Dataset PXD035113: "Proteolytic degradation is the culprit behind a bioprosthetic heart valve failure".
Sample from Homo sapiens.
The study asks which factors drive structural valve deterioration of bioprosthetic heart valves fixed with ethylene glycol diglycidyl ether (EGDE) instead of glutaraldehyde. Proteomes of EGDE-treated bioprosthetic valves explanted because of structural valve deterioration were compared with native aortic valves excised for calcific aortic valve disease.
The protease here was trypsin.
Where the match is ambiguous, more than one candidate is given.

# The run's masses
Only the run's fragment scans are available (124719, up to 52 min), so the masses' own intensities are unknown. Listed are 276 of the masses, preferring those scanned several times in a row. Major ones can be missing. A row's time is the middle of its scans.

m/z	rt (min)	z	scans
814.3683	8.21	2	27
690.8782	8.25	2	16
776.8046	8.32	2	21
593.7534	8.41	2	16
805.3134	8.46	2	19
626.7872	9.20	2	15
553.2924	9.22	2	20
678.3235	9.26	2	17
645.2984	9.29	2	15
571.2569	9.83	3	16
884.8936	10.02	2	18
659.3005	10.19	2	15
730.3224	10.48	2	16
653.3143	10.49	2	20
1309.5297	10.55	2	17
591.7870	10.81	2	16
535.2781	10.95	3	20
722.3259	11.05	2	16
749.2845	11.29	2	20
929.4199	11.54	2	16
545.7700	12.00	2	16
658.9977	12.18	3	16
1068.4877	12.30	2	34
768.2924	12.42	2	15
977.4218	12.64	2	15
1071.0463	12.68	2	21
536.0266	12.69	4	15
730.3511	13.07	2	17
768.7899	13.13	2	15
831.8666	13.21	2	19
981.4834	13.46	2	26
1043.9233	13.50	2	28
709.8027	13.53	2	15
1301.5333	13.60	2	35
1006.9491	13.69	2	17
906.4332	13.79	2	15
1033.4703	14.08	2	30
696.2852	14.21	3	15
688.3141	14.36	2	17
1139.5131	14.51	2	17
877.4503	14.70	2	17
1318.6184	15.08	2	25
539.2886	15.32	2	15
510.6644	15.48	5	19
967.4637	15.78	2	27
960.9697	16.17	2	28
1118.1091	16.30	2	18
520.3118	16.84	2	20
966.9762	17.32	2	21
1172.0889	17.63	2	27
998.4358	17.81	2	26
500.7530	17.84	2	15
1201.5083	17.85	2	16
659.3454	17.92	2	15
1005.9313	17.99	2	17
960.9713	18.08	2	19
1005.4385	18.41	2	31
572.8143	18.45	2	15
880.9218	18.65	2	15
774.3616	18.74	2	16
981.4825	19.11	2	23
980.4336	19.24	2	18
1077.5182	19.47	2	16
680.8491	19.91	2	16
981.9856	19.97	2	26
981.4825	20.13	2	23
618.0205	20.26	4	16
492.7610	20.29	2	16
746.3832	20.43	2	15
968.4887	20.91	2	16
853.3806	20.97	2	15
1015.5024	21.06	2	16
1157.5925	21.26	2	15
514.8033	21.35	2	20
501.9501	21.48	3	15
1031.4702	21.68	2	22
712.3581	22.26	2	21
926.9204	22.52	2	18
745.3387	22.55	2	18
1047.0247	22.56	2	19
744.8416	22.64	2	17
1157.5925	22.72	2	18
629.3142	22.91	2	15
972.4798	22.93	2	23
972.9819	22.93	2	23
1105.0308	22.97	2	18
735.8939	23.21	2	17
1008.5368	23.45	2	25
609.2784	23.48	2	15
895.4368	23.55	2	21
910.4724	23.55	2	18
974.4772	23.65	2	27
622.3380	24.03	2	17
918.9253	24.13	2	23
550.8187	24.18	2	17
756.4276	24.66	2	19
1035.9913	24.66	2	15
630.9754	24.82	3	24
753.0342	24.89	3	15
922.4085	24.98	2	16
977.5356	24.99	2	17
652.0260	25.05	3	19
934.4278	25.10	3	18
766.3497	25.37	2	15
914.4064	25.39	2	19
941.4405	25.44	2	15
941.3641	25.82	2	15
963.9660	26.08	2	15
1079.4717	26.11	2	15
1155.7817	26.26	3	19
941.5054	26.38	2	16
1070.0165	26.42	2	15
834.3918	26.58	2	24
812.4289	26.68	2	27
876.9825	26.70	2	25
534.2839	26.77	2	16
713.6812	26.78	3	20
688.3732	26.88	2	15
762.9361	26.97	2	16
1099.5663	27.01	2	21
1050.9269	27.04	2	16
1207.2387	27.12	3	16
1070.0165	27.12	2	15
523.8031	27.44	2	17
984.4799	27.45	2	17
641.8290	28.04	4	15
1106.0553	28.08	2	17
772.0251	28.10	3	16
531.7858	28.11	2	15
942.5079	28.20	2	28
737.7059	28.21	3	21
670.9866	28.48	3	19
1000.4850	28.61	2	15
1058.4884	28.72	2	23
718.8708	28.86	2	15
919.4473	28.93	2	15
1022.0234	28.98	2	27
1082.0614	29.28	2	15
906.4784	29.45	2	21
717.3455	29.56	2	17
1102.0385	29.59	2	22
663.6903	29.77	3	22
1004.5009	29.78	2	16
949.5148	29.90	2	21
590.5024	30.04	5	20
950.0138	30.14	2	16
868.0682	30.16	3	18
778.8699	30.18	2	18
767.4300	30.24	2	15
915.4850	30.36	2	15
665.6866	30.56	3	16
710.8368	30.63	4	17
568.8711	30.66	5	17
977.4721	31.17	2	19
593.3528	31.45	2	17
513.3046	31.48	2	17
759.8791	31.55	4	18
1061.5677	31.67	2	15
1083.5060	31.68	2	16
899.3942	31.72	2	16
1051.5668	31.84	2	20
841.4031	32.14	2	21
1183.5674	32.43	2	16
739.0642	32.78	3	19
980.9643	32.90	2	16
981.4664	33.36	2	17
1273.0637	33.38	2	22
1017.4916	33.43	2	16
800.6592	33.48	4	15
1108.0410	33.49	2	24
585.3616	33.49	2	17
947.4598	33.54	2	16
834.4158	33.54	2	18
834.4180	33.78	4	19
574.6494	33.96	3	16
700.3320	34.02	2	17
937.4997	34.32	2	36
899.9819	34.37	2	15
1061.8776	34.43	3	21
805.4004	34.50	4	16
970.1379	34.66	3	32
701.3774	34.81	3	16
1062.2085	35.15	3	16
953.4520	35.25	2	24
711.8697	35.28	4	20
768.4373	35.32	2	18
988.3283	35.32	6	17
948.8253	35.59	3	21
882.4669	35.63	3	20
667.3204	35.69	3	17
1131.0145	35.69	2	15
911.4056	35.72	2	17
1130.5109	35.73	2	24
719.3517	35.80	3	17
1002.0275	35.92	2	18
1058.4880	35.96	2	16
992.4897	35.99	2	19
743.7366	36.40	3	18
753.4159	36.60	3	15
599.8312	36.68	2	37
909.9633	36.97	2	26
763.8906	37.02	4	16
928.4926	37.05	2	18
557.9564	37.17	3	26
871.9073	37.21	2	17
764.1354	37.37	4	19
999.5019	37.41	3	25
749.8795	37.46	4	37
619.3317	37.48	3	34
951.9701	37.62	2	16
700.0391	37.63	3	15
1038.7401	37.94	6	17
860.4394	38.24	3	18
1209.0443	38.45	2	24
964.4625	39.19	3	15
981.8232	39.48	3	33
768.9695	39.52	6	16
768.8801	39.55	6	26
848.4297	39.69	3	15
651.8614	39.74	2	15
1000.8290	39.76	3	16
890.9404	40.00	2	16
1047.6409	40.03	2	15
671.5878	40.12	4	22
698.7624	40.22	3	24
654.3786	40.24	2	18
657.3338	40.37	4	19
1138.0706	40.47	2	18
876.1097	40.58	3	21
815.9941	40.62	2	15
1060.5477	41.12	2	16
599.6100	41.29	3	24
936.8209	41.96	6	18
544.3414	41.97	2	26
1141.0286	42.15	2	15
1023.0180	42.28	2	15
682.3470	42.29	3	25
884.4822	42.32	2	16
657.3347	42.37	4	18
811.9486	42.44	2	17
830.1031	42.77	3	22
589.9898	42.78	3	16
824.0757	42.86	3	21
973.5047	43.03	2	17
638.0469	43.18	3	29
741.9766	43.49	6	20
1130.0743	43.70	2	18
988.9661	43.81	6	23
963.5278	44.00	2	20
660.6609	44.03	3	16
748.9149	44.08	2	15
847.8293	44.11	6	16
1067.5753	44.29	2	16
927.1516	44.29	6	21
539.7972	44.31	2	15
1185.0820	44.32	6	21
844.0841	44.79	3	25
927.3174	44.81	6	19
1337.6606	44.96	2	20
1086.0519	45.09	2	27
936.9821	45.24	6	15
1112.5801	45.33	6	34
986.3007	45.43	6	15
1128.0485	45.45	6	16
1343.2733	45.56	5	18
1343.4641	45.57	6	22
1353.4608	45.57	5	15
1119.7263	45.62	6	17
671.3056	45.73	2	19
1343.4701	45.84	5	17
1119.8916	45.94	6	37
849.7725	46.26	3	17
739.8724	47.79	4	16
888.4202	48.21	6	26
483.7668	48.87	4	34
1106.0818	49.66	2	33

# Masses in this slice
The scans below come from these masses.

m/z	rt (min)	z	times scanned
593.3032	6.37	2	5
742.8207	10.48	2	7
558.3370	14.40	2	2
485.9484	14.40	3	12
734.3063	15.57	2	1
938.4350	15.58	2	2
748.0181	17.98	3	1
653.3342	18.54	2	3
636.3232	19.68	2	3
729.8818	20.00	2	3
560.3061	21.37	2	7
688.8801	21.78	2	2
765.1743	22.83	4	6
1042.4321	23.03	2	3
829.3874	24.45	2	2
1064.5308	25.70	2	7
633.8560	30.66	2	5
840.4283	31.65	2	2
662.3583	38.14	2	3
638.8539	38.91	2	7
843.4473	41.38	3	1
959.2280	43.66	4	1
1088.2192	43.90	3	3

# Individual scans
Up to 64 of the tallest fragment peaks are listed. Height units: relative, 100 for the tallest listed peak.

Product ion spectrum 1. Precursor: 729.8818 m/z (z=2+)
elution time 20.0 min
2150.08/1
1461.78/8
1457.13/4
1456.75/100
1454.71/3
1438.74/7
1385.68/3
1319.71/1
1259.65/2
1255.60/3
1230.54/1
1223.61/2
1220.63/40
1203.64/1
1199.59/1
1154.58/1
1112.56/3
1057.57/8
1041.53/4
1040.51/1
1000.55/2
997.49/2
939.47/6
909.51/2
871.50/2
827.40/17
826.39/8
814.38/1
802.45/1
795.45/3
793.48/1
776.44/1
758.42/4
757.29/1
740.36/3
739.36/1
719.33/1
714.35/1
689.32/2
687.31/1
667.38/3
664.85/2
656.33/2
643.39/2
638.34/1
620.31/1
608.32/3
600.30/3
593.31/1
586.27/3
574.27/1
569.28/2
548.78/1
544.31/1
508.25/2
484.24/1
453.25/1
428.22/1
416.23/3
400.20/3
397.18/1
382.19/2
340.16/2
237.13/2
Rank 1: no confident match
Several fragments fit a peptide of similar m/z: HVYGELDVQIQR [z=2] - b2 237.13, b3 400.20, b5 586.27, y5 643.39, y6 758.42, y7 871.50, y9 1057.57, b10 1154.58, y10 1220.63

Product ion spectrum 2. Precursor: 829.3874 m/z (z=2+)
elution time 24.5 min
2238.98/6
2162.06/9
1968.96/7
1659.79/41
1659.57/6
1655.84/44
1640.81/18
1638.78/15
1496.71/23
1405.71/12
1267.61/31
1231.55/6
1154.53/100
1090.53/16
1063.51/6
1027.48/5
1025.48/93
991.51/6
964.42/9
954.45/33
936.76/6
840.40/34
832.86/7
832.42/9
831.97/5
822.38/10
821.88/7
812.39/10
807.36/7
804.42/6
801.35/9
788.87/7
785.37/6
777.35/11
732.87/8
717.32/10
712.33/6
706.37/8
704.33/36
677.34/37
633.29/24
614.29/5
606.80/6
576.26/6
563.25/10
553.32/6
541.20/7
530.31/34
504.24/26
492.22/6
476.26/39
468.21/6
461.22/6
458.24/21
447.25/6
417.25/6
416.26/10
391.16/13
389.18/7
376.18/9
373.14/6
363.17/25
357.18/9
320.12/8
Rank 1: AGDFLEANYM(+15.99)NLQR [99%]
Fragment annotation:
- 416.26: y3 +LQR
- 530.31: y4 +N
- 677.34: y5 +M(+15.99)
- 840.40: y6 +Y
- 954.45: y7 +N
- 1025.48: y8 +A
- 1154.53: y9 +E
- 1267.61: y10 +L
- 391.16: b4
- 504.24: b5 +L
- 633.29: b6 +E
- 704.33: b7 +A
- 1090.53: y9-CH4SO
- 801.35: b8-NH3
- 964.42: b9-NH3
- 363.17: a4

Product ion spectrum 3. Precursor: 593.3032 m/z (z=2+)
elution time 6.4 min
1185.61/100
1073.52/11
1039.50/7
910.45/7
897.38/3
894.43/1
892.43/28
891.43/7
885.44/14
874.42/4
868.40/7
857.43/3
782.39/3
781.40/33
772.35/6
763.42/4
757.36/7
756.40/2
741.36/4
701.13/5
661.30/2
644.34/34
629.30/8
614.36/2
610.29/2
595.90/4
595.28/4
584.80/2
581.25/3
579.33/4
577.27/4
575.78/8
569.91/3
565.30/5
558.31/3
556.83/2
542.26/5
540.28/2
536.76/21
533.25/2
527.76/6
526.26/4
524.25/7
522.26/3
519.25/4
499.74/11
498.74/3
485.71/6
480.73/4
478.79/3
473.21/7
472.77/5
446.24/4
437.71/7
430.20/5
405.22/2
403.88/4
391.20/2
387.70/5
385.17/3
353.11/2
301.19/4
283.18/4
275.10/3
Rank 1: LYQHSQQPGK [99%]
Fragment annotation:
- 301.19: y3 +PGK
- 644.34: y6 +SQQ
- 781.40: y7 +H
- 391.20: y7 2+
- 536.76: y9 2+ +YQ
- 405.22: b3 +LYQ
- 629.30: b5 +HS
- 757.36: b6 +Q
- 885.44: b7 +Q
- 1039.50: b9 +PG
- 283.18: y3-H2O
- 540.28: y5-NH3
- 891.43: y8-H2O
- 892.43: y8-NH3
- 527.76: y9-H2O 2+
- 868.40: b7-NH3
- 857.43: a7
- 584.80: precursor-NH3 2+
- 1185.61: precursor

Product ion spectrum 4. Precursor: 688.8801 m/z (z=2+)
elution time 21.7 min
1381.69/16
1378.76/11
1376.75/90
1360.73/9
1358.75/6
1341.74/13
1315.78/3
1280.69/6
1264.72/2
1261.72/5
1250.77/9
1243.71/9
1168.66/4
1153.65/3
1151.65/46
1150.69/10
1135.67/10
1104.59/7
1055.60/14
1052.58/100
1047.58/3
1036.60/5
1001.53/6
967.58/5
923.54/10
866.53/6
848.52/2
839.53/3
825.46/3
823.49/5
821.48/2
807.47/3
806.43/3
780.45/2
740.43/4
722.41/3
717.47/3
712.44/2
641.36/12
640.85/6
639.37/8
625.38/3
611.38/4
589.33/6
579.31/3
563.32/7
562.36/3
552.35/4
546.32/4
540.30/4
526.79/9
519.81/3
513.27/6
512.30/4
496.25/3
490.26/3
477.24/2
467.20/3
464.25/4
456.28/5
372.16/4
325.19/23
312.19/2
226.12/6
Rank 1: NVE(+57.02)LKFVDSIR [15%]; else (+57.02)-NVELKFVDSIR [10%]; else (+57.02)-NVELKFVDSLR [10%]
Fragment annotation (first sequence):
- 490.26: y4
- 589.33: y5 +V
- 513.27: b4
- 641.36: b5 +K
- 1376.75: precursor

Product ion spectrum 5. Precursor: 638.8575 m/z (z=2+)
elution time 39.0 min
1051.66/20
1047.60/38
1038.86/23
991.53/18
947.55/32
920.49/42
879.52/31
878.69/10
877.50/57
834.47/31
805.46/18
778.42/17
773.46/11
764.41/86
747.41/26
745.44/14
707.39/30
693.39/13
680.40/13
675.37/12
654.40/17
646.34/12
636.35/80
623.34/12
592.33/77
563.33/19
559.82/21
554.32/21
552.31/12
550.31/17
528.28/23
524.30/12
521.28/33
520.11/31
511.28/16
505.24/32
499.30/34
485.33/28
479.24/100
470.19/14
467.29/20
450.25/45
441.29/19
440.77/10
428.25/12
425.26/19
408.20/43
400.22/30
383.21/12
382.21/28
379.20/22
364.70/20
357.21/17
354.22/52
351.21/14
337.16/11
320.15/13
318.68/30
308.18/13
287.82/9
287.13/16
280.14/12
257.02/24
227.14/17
Rank 1: not identified

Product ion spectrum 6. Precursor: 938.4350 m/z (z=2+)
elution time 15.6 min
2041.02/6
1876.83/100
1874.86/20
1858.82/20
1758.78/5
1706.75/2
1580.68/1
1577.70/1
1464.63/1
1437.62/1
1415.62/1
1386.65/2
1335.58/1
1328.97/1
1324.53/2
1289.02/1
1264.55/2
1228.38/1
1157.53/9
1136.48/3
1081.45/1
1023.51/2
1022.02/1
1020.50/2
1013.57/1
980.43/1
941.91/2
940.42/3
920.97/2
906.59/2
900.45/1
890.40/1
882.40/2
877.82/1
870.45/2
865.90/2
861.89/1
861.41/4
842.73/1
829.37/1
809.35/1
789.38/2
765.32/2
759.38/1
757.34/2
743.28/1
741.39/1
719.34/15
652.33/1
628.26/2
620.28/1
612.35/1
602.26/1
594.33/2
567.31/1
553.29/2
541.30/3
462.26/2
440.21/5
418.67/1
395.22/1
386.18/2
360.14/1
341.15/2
Rank 1: VAQLEAQC(+57.02)QEPC(+57.02)KDTV [99%]
Fragment annotation:
- 462.26: y4
- 719.34: y6 +PC(+57.02)
- 1136.48: y9 +C(+57.02)QE
- 1264.55: y10 +Q
- 1335.58: y11 +A
- 1464.63: y12 +E
- 1577.70: y13 +L
- 541.30: b5
- 612.35: b6 +A
- 1157.53: b10
- 829.37: b14 2+
- 1758.78: b15 +T
- 395.22: b4-NH3
- 594.33: b6-H2O

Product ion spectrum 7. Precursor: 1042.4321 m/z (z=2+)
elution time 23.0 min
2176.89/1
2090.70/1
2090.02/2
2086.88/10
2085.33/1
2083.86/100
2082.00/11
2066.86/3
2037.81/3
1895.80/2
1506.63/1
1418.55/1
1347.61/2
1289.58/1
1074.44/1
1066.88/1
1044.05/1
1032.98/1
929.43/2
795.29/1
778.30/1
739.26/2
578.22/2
Rank 1: (+57.02)-MPYEC(+57.02)GPSLDVC(+57.02)AQDER [30%]; else M(+57.02)PYEC(+57.02)GPSLDVC(+57.02)AQDER [10%]
Too few site-determining ions to place the modification firmly.
Fragment annotation (first sequence):
- 778.30: y6
- 1289.58: y11
- 1506.63: y13 +C(+57.02)G
- 1895.80: y16 +PYE
- 578.22: b4
- 795.29: b6 +C(+57.02)G
- 1074.44: b9-H2O
- 2083.86: precursor

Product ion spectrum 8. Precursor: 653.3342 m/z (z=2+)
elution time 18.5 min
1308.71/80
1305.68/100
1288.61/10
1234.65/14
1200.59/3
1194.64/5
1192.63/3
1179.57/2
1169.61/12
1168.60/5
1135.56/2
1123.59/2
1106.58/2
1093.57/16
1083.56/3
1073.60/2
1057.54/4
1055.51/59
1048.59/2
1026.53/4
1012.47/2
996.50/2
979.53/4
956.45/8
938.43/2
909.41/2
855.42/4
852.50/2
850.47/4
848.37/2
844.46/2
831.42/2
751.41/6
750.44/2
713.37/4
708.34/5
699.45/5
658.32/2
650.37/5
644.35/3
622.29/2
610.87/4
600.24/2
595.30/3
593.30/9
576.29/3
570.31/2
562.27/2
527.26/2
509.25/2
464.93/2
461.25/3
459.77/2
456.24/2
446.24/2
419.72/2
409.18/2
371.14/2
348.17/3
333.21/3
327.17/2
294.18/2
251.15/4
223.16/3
Rank 1: HIVTFDGQNFK [99%]
Fragment annotation:
- 294.18: y2 +FK
- 593.30: y5 +GQN
- 708.34: y6 +D
- 956.45: y8 +TF
- 1055.51: y9 +V
- 1168.60: y10 +I
- 251.15: b2 +HI
- 713.37: b6
- 1012.47: b9 +GQN
- 576.29: y5-NH3
- 938.43: y8-H2O

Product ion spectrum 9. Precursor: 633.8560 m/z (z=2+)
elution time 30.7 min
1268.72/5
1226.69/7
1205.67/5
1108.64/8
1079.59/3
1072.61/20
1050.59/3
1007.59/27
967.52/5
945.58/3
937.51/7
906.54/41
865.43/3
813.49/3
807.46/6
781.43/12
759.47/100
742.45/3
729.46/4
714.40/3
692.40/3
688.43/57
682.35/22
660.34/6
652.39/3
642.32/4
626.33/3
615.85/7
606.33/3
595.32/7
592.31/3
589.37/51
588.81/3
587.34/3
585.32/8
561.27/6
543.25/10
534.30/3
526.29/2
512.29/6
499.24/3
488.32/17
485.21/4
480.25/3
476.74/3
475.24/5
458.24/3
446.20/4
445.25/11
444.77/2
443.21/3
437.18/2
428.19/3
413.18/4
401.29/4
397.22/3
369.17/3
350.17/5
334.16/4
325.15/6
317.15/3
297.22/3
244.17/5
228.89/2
Rank 1: GTTTFAVTSILR [99%]
Fragment annotation:
- 401.29: y3 +ILR
- 488.32: y4 +S
- 589.37: y5 +T
- 688.43: y6 +V
- 759.47: y7 +A
- 906.54: y8 +F
- 1007.59: y9 +T
- 1108.64: y10 +T
- 742.45: y7-NH3
- 444.77: y8-H2O 2+
- 561.27: b6-H2O
- 660.34: b7-H2O

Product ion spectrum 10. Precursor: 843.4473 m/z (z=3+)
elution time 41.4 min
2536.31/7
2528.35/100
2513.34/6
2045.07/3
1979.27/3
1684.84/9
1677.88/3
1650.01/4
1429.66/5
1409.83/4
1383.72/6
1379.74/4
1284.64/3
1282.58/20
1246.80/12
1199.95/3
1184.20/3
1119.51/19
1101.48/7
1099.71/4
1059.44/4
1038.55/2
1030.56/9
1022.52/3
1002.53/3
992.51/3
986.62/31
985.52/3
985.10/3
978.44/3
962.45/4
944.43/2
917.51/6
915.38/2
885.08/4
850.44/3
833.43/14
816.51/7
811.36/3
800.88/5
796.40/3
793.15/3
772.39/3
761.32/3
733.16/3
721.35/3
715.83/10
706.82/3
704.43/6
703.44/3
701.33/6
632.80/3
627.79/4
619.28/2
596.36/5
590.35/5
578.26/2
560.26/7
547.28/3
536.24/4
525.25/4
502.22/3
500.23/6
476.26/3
Rank 1: YVNRNDAQSAYFIGLLISLDKK [90%]
Fragment annotation:
- 590.35: y5
- 703.44: y6 +I
- 816.51: y7 +L
- 986.62: y9 +GL
- 1099.71: y10 +I
- 1409.83: y12 +YF
- 1119.51: b10
- 560.26: b10 2+
- 1282.58: b11 +Y
- 1429.66: b12 +F
- 944.43: b8-NH3
- 632.80: b11-H2O 2+
- 706.82: b12-NH3 2+
- 2528.35: precursor

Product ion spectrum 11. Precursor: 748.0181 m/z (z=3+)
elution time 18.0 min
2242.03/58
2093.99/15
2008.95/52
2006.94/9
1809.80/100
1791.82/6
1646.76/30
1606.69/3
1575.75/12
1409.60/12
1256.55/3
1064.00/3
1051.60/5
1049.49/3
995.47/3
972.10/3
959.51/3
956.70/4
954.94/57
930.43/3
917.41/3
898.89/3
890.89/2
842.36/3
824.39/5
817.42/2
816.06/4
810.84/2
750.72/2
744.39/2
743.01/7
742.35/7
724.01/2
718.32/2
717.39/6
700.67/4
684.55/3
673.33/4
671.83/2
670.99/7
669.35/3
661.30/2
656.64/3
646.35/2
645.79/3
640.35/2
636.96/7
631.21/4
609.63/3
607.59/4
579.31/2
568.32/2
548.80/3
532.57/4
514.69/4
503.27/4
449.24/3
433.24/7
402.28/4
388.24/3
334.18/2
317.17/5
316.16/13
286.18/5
Rank 1: FSVVYAKC(+57.02)DS(-18.01)SPDSAEDVRK [10%]; else FSVVYAKC(+57.02)DSS(-18.01)PDSAEDVRK [10%]; else FSVVYAKC(+57.02)DSSPDS(-18.01)AEDVRK [5%]; else FSVVYAKC(+57.02)D(-18.01)SSPDSAEDVRK [5%]
Too few site-determining ions to place the modification firmly.
Fragment annotation (first sequence):
- 402.28: y3 +VRK
- 646.35: y5 +ED
- 717.39: y6 +A
- 1646.76: y15
- 1809.80: y16 +Y
- 954.94: y17 2+ +V
- 636.96: y17 3+
- 334.18: b3 +FSV
- 433.24: b4 +V
- 286.18: y2-NH3
- 995.47: y18-H2O 2+
- 316.16: b3-H2O
- 742.35: precursor-NH3 3+
- 2242.03: precursor
- 449.24: internal-SVVY

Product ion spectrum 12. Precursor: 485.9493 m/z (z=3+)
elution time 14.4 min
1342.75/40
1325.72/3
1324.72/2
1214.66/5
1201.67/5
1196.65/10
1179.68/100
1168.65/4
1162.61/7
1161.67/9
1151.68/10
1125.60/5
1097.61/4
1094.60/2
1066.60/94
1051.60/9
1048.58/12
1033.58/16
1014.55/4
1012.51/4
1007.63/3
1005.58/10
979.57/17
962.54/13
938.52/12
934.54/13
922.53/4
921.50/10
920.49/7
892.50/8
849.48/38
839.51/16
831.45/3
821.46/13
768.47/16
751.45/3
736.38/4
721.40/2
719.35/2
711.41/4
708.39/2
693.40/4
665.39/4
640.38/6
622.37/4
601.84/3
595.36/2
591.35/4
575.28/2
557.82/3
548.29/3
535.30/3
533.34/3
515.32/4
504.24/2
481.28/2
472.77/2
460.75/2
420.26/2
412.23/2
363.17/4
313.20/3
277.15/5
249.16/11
Rank 1: no confident match

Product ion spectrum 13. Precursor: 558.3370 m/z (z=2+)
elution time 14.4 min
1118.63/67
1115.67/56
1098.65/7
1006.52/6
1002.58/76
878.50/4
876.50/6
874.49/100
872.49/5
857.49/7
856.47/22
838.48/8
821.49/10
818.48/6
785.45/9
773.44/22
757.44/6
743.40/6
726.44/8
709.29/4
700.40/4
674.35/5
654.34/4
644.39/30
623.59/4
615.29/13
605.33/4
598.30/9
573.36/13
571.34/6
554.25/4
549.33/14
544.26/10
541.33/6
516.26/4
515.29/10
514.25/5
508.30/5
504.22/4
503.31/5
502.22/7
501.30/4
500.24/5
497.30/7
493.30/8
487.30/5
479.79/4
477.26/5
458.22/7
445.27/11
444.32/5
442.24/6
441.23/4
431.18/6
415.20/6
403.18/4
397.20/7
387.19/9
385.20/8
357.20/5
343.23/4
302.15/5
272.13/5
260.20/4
Rank 1: LKTEAEIALK [99%]
Fragment annotation:
- 260.20: y2 +LK
- 444.32: y4 +IA
- 573.36: y5 +E
- 644.39: y6 +A
- 773.44: y7 +E
- 874.49: y8 +T
- 1002.58: y9 +K
- 343.23: b3 +LKT
- 785.45: b7
- 856.47: b8 +A
- 654.34: b6-H2O
- 549.33: precursor-H2O 2+
- 1115.67: precursor

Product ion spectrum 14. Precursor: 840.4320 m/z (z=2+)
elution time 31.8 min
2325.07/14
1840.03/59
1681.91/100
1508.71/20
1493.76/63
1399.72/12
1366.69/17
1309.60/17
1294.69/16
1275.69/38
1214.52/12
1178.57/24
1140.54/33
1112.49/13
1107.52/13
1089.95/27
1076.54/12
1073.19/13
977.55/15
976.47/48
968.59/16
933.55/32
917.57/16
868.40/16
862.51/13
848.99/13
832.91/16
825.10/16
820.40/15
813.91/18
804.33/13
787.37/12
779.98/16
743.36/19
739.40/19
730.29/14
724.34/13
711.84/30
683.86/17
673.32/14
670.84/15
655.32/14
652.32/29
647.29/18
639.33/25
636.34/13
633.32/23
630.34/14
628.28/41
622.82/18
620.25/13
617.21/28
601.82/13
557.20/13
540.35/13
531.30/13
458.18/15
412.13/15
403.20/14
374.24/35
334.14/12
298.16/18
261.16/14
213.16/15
Rank 1: STTDNDIALLHLAQPA [55%]
Fragment annotation:
- 636.34: y6
- 862.51: y8 +LL
- 933.55: y9 +A
- 1275.69: y12 +NDI
- 1294.69: b12
- 1493.76: b14 +AQ
- 617.21: b6-NH3
- 730.29: b7-NH3
- 639.33: b12-NH3 2+

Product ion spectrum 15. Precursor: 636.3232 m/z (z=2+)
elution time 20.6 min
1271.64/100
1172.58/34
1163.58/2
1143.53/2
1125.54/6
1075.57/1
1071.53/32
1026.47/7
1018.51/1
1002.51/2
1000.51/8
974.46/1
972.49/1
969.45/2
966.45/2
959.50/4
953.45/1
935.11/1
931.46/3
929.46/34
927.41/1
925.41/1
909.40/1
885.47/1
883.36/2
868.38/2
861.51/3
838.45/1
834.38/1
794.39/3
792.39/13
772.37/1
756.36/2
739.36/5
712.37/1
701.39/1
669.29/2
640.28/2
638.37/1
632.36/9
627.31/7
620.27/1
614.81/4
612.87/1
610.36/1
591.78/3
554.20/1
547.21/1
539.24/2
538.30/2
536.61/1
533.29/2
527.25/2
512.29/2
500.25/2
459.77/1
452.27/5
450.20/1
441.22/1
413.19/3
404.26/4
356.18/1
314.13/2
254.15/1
Rank 1: VTAAHC(+57.02)VETGVK [99%]
Fragment annotation:
- 533.29: y5
- 632.36: y6 +V
- 792.39: y7 +C(+57.02)
- 929.46: y8 +H
- 1071.53: y10 +AA
- 1172.58: y11 +T
- 739.36: b7
- 969.45: b9 +ET
- 1026.47: b10 +G
- 1125.54: b11 +V
- 254.15: b3-H2O
- 1271.64: precursor

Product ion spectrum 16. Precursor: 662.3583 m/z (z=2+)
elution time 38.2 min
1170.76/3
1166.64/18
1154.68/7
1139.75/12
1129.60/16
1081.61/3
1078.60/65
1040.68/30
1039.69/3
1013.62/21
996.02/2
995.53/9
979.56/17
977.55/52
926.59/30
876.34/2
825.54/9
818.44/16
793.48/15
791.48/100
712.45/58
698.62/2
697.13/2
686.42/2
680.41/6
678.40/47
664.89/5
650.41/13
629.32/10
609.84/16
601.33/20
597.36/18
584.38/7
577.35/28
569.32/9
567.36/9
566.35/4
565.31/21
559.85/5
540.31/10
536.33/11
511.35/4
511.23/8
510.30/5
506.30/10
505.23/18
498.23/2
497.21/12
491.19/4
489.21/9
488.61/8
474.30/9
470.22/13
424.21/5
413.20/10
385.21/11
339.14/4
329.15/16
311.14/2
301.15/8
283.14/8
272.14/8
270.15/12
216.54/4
Rank 1: SASTWLTAFALR [99%]
Fragment annotation:
- 506.30: y4
- 577.35: y5 +A
- 678.40: y6 +T
- 791.48: y7 +L
- 977.55: y8 +W
- 1078.60: y9 +T
- 609.84: y11-H2O 2+
- 329.15: b4-H2O

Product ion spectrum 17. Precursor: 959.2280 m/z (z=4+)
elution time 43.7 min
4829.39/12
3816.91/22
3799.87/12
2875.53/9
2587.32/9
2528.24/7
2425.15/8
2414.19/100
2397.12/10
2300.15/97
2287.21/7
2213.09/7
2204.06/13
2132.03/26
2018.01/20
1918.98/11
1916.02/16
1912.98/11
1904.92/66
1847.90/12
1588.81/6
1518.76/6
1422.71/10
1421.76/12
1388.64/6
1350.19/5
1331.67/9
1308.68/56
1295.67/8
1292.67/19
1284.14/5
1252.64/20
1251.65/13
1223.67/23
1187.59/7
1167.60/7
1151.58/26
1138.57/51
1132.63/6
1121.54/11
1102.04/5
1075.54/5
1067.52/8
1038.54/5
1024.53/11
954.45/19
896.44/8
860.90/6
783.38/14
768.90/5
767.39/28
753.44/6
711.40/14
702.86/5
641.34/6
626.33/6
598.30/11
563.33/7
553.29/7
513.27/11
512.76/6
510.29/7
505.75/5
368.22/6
Rank 1: FQEHLQLQNLGIN(-17.03)P(+15.99)ANIGFSTLTMESDKFIC(+57.02)IR [40%]
Fragment annotation:
- 1038.54: y8
- 1167.60: y9 +E
- 1847.90: y15
- 1904.92: y16 +G
- 2018.01: y17 +I
- 2132.03: y18 +N
- 1102.04: y19 2+ +A
- 783.38: b6
- 1024.53: b8 +LQ
- 512.76: b8 2+
- 1138.57: b9 +N
- 1251.65: b10 +L
- 626.33: b10 2+
- 1308.68: b11 +G
- 1421.76: b12 +I
- 1518.76: b13 +N(-17.03)
- 1067.52: b19 2+
- 1121.54: b9-NH3
- 702.86: b12-NH3 2+
- 1912.98: b17-NH3
- 2204.06: b20-NH3
- 1252.64: b10 M+1

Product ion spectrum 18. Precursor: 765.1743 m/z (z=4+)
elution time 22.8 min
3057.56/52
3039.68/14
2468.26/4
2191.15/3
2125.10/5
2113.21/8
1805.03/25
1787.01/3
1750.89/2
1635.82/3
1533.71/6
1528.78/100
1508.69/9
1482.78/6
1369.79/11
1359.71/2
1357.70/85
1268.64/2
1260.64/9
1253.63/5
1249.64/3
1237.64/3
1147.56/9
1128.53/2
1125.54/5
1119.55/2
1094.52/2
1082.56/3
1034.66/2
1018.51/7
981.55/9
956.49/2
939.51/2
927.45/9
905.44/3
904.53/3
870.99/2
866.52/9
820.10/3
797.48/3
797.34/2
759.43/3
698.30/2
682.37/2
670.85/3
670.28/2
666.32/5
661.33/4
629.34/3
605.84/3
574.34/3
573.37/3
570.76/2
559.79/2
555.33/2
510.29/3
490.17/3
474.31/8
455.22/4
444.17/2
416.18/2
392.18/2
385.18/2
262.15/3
Rank 1: VSDIRPGSDPTKPDATLVVKN(+0.98)HQLIVTR [90%]
Fragment annotation:
- 866.52: y7
- 981.55: y8 +N(+0.98)
- 555.33: y9 2+ +K
- 1805.03: y16
- 927.45: b9
- 1125.54: b11 +PT
- 1253.63: b12 +K
- 1750.89: b17
- 1787.01: y16-H2O
- 2113.21: y19-H2O
- 1369.79: y25-H2O 2+
- 455.22: b9-H2O 2+

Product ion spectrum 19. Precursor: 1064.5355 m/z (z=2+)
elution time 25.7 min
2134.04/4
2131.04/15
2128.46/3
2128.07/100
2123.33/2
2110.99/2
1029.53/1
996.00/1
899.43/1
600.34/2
Rank 1: HQLYIDETVNSN(+0.98)IPTNLR [30%]; else HQLYIDETVN(+0.98)SNIPTNLR [25%]
Too few site-determining ions to place the modification firmly.
Fragment annotation (first sequence):
- 600.34: y5
- 1029.53: y9
- 996.00: y17 2+
- 899.43: b7
- 2128.07: precursor

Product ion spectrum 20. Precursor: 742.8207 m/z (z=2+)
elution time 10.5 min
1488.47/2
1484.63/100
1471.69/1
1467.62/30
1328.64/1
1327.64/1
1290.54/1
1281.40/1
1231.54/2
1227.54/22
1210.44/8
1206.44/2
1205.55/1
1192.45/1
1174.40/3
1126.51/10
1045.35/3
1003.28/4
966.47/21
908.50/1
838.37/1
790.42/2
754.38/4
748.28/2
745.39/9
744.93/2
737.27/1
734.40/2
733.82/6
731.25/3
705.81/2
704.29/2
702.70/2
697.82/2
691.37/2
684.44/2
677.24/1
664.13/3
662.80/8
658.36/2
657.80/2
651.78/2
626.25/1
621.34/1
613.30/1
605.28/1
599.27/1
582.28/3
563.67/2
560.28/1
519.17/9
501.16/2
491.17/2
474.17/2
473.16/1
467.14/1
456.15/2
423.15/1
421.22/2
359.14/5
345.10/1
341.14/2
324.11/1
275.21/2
Rank 1: C(+57.02)PTC(+57.02)PDAC(+57.02)TFKK [99%]
Fragment annotation:
- 275.21: y2 +KK
- 966.47: y8
- 1126.51: y9 +C(+57.02)
- 1227.54: y10 +T
- 662.80: y11 2+ +P
- 359.14: b3 +C(+57.02)PT
- 519.17: b4 +C(+57.02)
- 731.25: b6 +PD
- 1210.44: b10
- 605.28: y10-H2O 2+
- 501.16: b4-H2O
- 1045.35: b9-H2O
- 491.17: a4
- 733.82: precursor-H2O 2+
- 1484.63: precursor
- 474.17: internal-TC(+57.02)PD

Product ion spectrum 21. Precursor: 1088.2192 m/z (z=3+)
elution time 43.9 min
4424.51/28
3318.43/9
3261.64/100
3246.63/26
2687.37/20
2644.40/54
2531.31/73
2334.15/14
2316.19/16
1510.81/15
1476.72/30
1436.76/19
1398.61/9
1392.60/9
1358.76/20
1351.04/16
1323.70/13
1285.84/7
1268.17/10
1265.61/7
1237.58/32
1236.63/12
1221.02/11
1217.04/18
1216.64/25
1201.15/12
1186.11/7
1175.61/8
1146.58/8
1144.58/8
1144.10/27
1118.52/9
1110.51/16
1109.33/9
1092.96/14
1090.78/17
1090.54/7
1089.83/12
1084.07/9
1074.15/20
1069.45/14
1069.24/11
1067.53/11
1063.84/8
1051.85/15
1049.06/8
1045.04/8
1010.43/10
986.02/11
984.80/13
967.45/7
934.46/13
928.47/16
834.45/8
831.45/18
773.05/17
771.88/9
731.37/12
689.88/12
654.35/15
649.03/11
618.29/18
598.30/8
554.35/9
Rank 1: DQFNLIVFSTEATQWRPSLVPASAENVNK as its M+1 isotope [25%]; else DQFN(+0.98)LIVFSTEATQWRPSLVPASAENVNK [5%]
Deamidation and a 13C precursor both add about 1 Da.
Fragment annotation (first sequence):
- 834.45: y15 2+
- 1049.06: y19 2+
- 1216.64: y22 2+ +FST
- 2531.31: y23 +V
- 2644.40: y24 +I
- 618.29: b5
- 731.37: b6 +I
- 654.35: y13-H2O 2+
- 1090.54: y20-H2O 2+
- 2316.19: b20-NH3

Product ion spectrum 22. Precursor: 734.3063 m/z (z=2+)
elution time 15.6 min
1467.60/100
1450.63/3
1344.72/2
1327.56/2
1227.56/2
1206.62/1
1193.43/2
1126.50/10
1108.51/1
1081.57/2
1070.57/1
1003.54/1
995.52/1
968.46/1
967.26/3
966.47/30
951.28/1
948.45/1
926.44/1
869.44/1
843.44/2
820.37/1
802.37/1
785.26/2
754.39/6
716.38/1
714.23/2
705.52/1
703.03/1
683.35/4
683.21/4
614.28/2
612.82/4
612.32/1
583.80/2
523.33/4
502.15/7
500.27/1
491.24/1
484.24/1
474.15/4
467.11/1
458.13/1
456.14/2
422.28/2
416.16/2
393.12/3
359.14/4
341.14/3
Relative to scan 20, the neutral mass is about 17.03 Da lighter. The peaks in common include that scan's y8, y9 and y10. Shifted by that mass: scan 20's b4 to 502.15, b6 to 714.23.
Rank 1: C(+39.99)PTC(+57.02)PDAC(+57.02)TFKK [75%]
Fragment annotation:
- 422.28: y3 +FKK
- 523.33: y4 +T
- 683.35: y5 +C(+57.02)
- 754.39: y6 +A
- 966.47: y8 +PD
- 1126.50: y9 +C(+57.02)
- 1227.56: y10 +T
- 614.28: y10 2+
- 502.15: b4
- 714.23: b6 +PD
- 785.26: b7 +A
- 948.45: y8-H2O
- 1108.51: y9-H2O
- 474.15: a4
- 1467.60: precursor
- 359.14: internal-PTC(+57.02)

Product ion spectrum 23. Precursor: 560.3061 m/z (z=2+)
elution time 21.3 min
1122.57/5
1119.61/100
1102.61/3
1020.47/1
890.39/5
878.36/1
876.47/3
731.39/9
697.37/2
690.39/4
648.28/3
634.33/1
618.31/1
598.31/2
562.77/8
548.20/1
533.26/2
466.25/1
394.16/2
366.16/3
Rank 1: SRWPAVFTR [90%]
Fragment annotation:
- 690.39: y6
- 876.47: y7 +W
- 598.31: b5
- 697.37: b6 +V
- 1119.61: precursor

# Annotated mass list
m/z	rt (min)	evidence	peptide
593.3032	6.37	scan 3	LYQHSQQPGK
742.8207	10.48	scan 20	C(+57.02)PTC(+57.02)PDAC(+57.02)TFKK
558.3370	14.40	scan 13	LKTEAEIALK
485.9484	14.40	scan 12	unlabelled
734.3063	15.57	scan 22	C(+39.99)PTC(+57.02)PDAC(+57.02)TFKK (uncertain)
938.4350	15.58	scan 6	VAQLEAQC(+57.02)QEPC(+57.02)KDTV
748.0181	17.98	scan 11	FSVVYAKC(+57.02)DS(-18.01)SPDSAEDVRK (only a guess)
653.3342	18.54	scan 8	HIVTFDGQNFK
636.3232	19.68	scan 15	VTAAHC(+57.02)VETGVK
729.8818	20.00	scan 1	unlabelled
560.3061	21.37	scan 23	SRWPAVFTR
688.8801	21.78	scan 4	NVE(+57.02)LKFVDSIR (only a guess)
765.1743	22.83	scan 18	VSDIRPGSDPTKPDATLVVKN(+0.98)HQLIVTR
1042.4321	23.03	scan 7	(+57.02)-MPYEC(+57.02)GPSLDVC(+57.02)AQDER (only a guess)
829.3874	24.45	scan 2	AGDFLEANYM(+15.99)NLQR
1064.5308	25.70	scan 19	HQLYIDETVNSN(+0.98)IPTNLR (only a guess)
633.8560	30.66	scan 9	GTTTFAVTSILR
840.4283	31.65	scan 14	STTDNDIALLHLAQPA (uncertain)
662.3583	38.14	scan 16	SASTWLTAFALR
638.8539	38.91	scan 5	unlabelled
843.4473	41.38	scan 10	YVNRNDAQSAYFIGLLISLDKK
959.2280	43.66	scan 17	FQEHLQLQNLGIN(-17.03)P(+15.99)ANIGFSTLTMESDKFIC(+57.02)IR (only a guess)
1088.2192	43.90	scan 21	DQFNLIVFSTEATQWRPSLVPASAENVNK as its M+1 isotope (only a guess)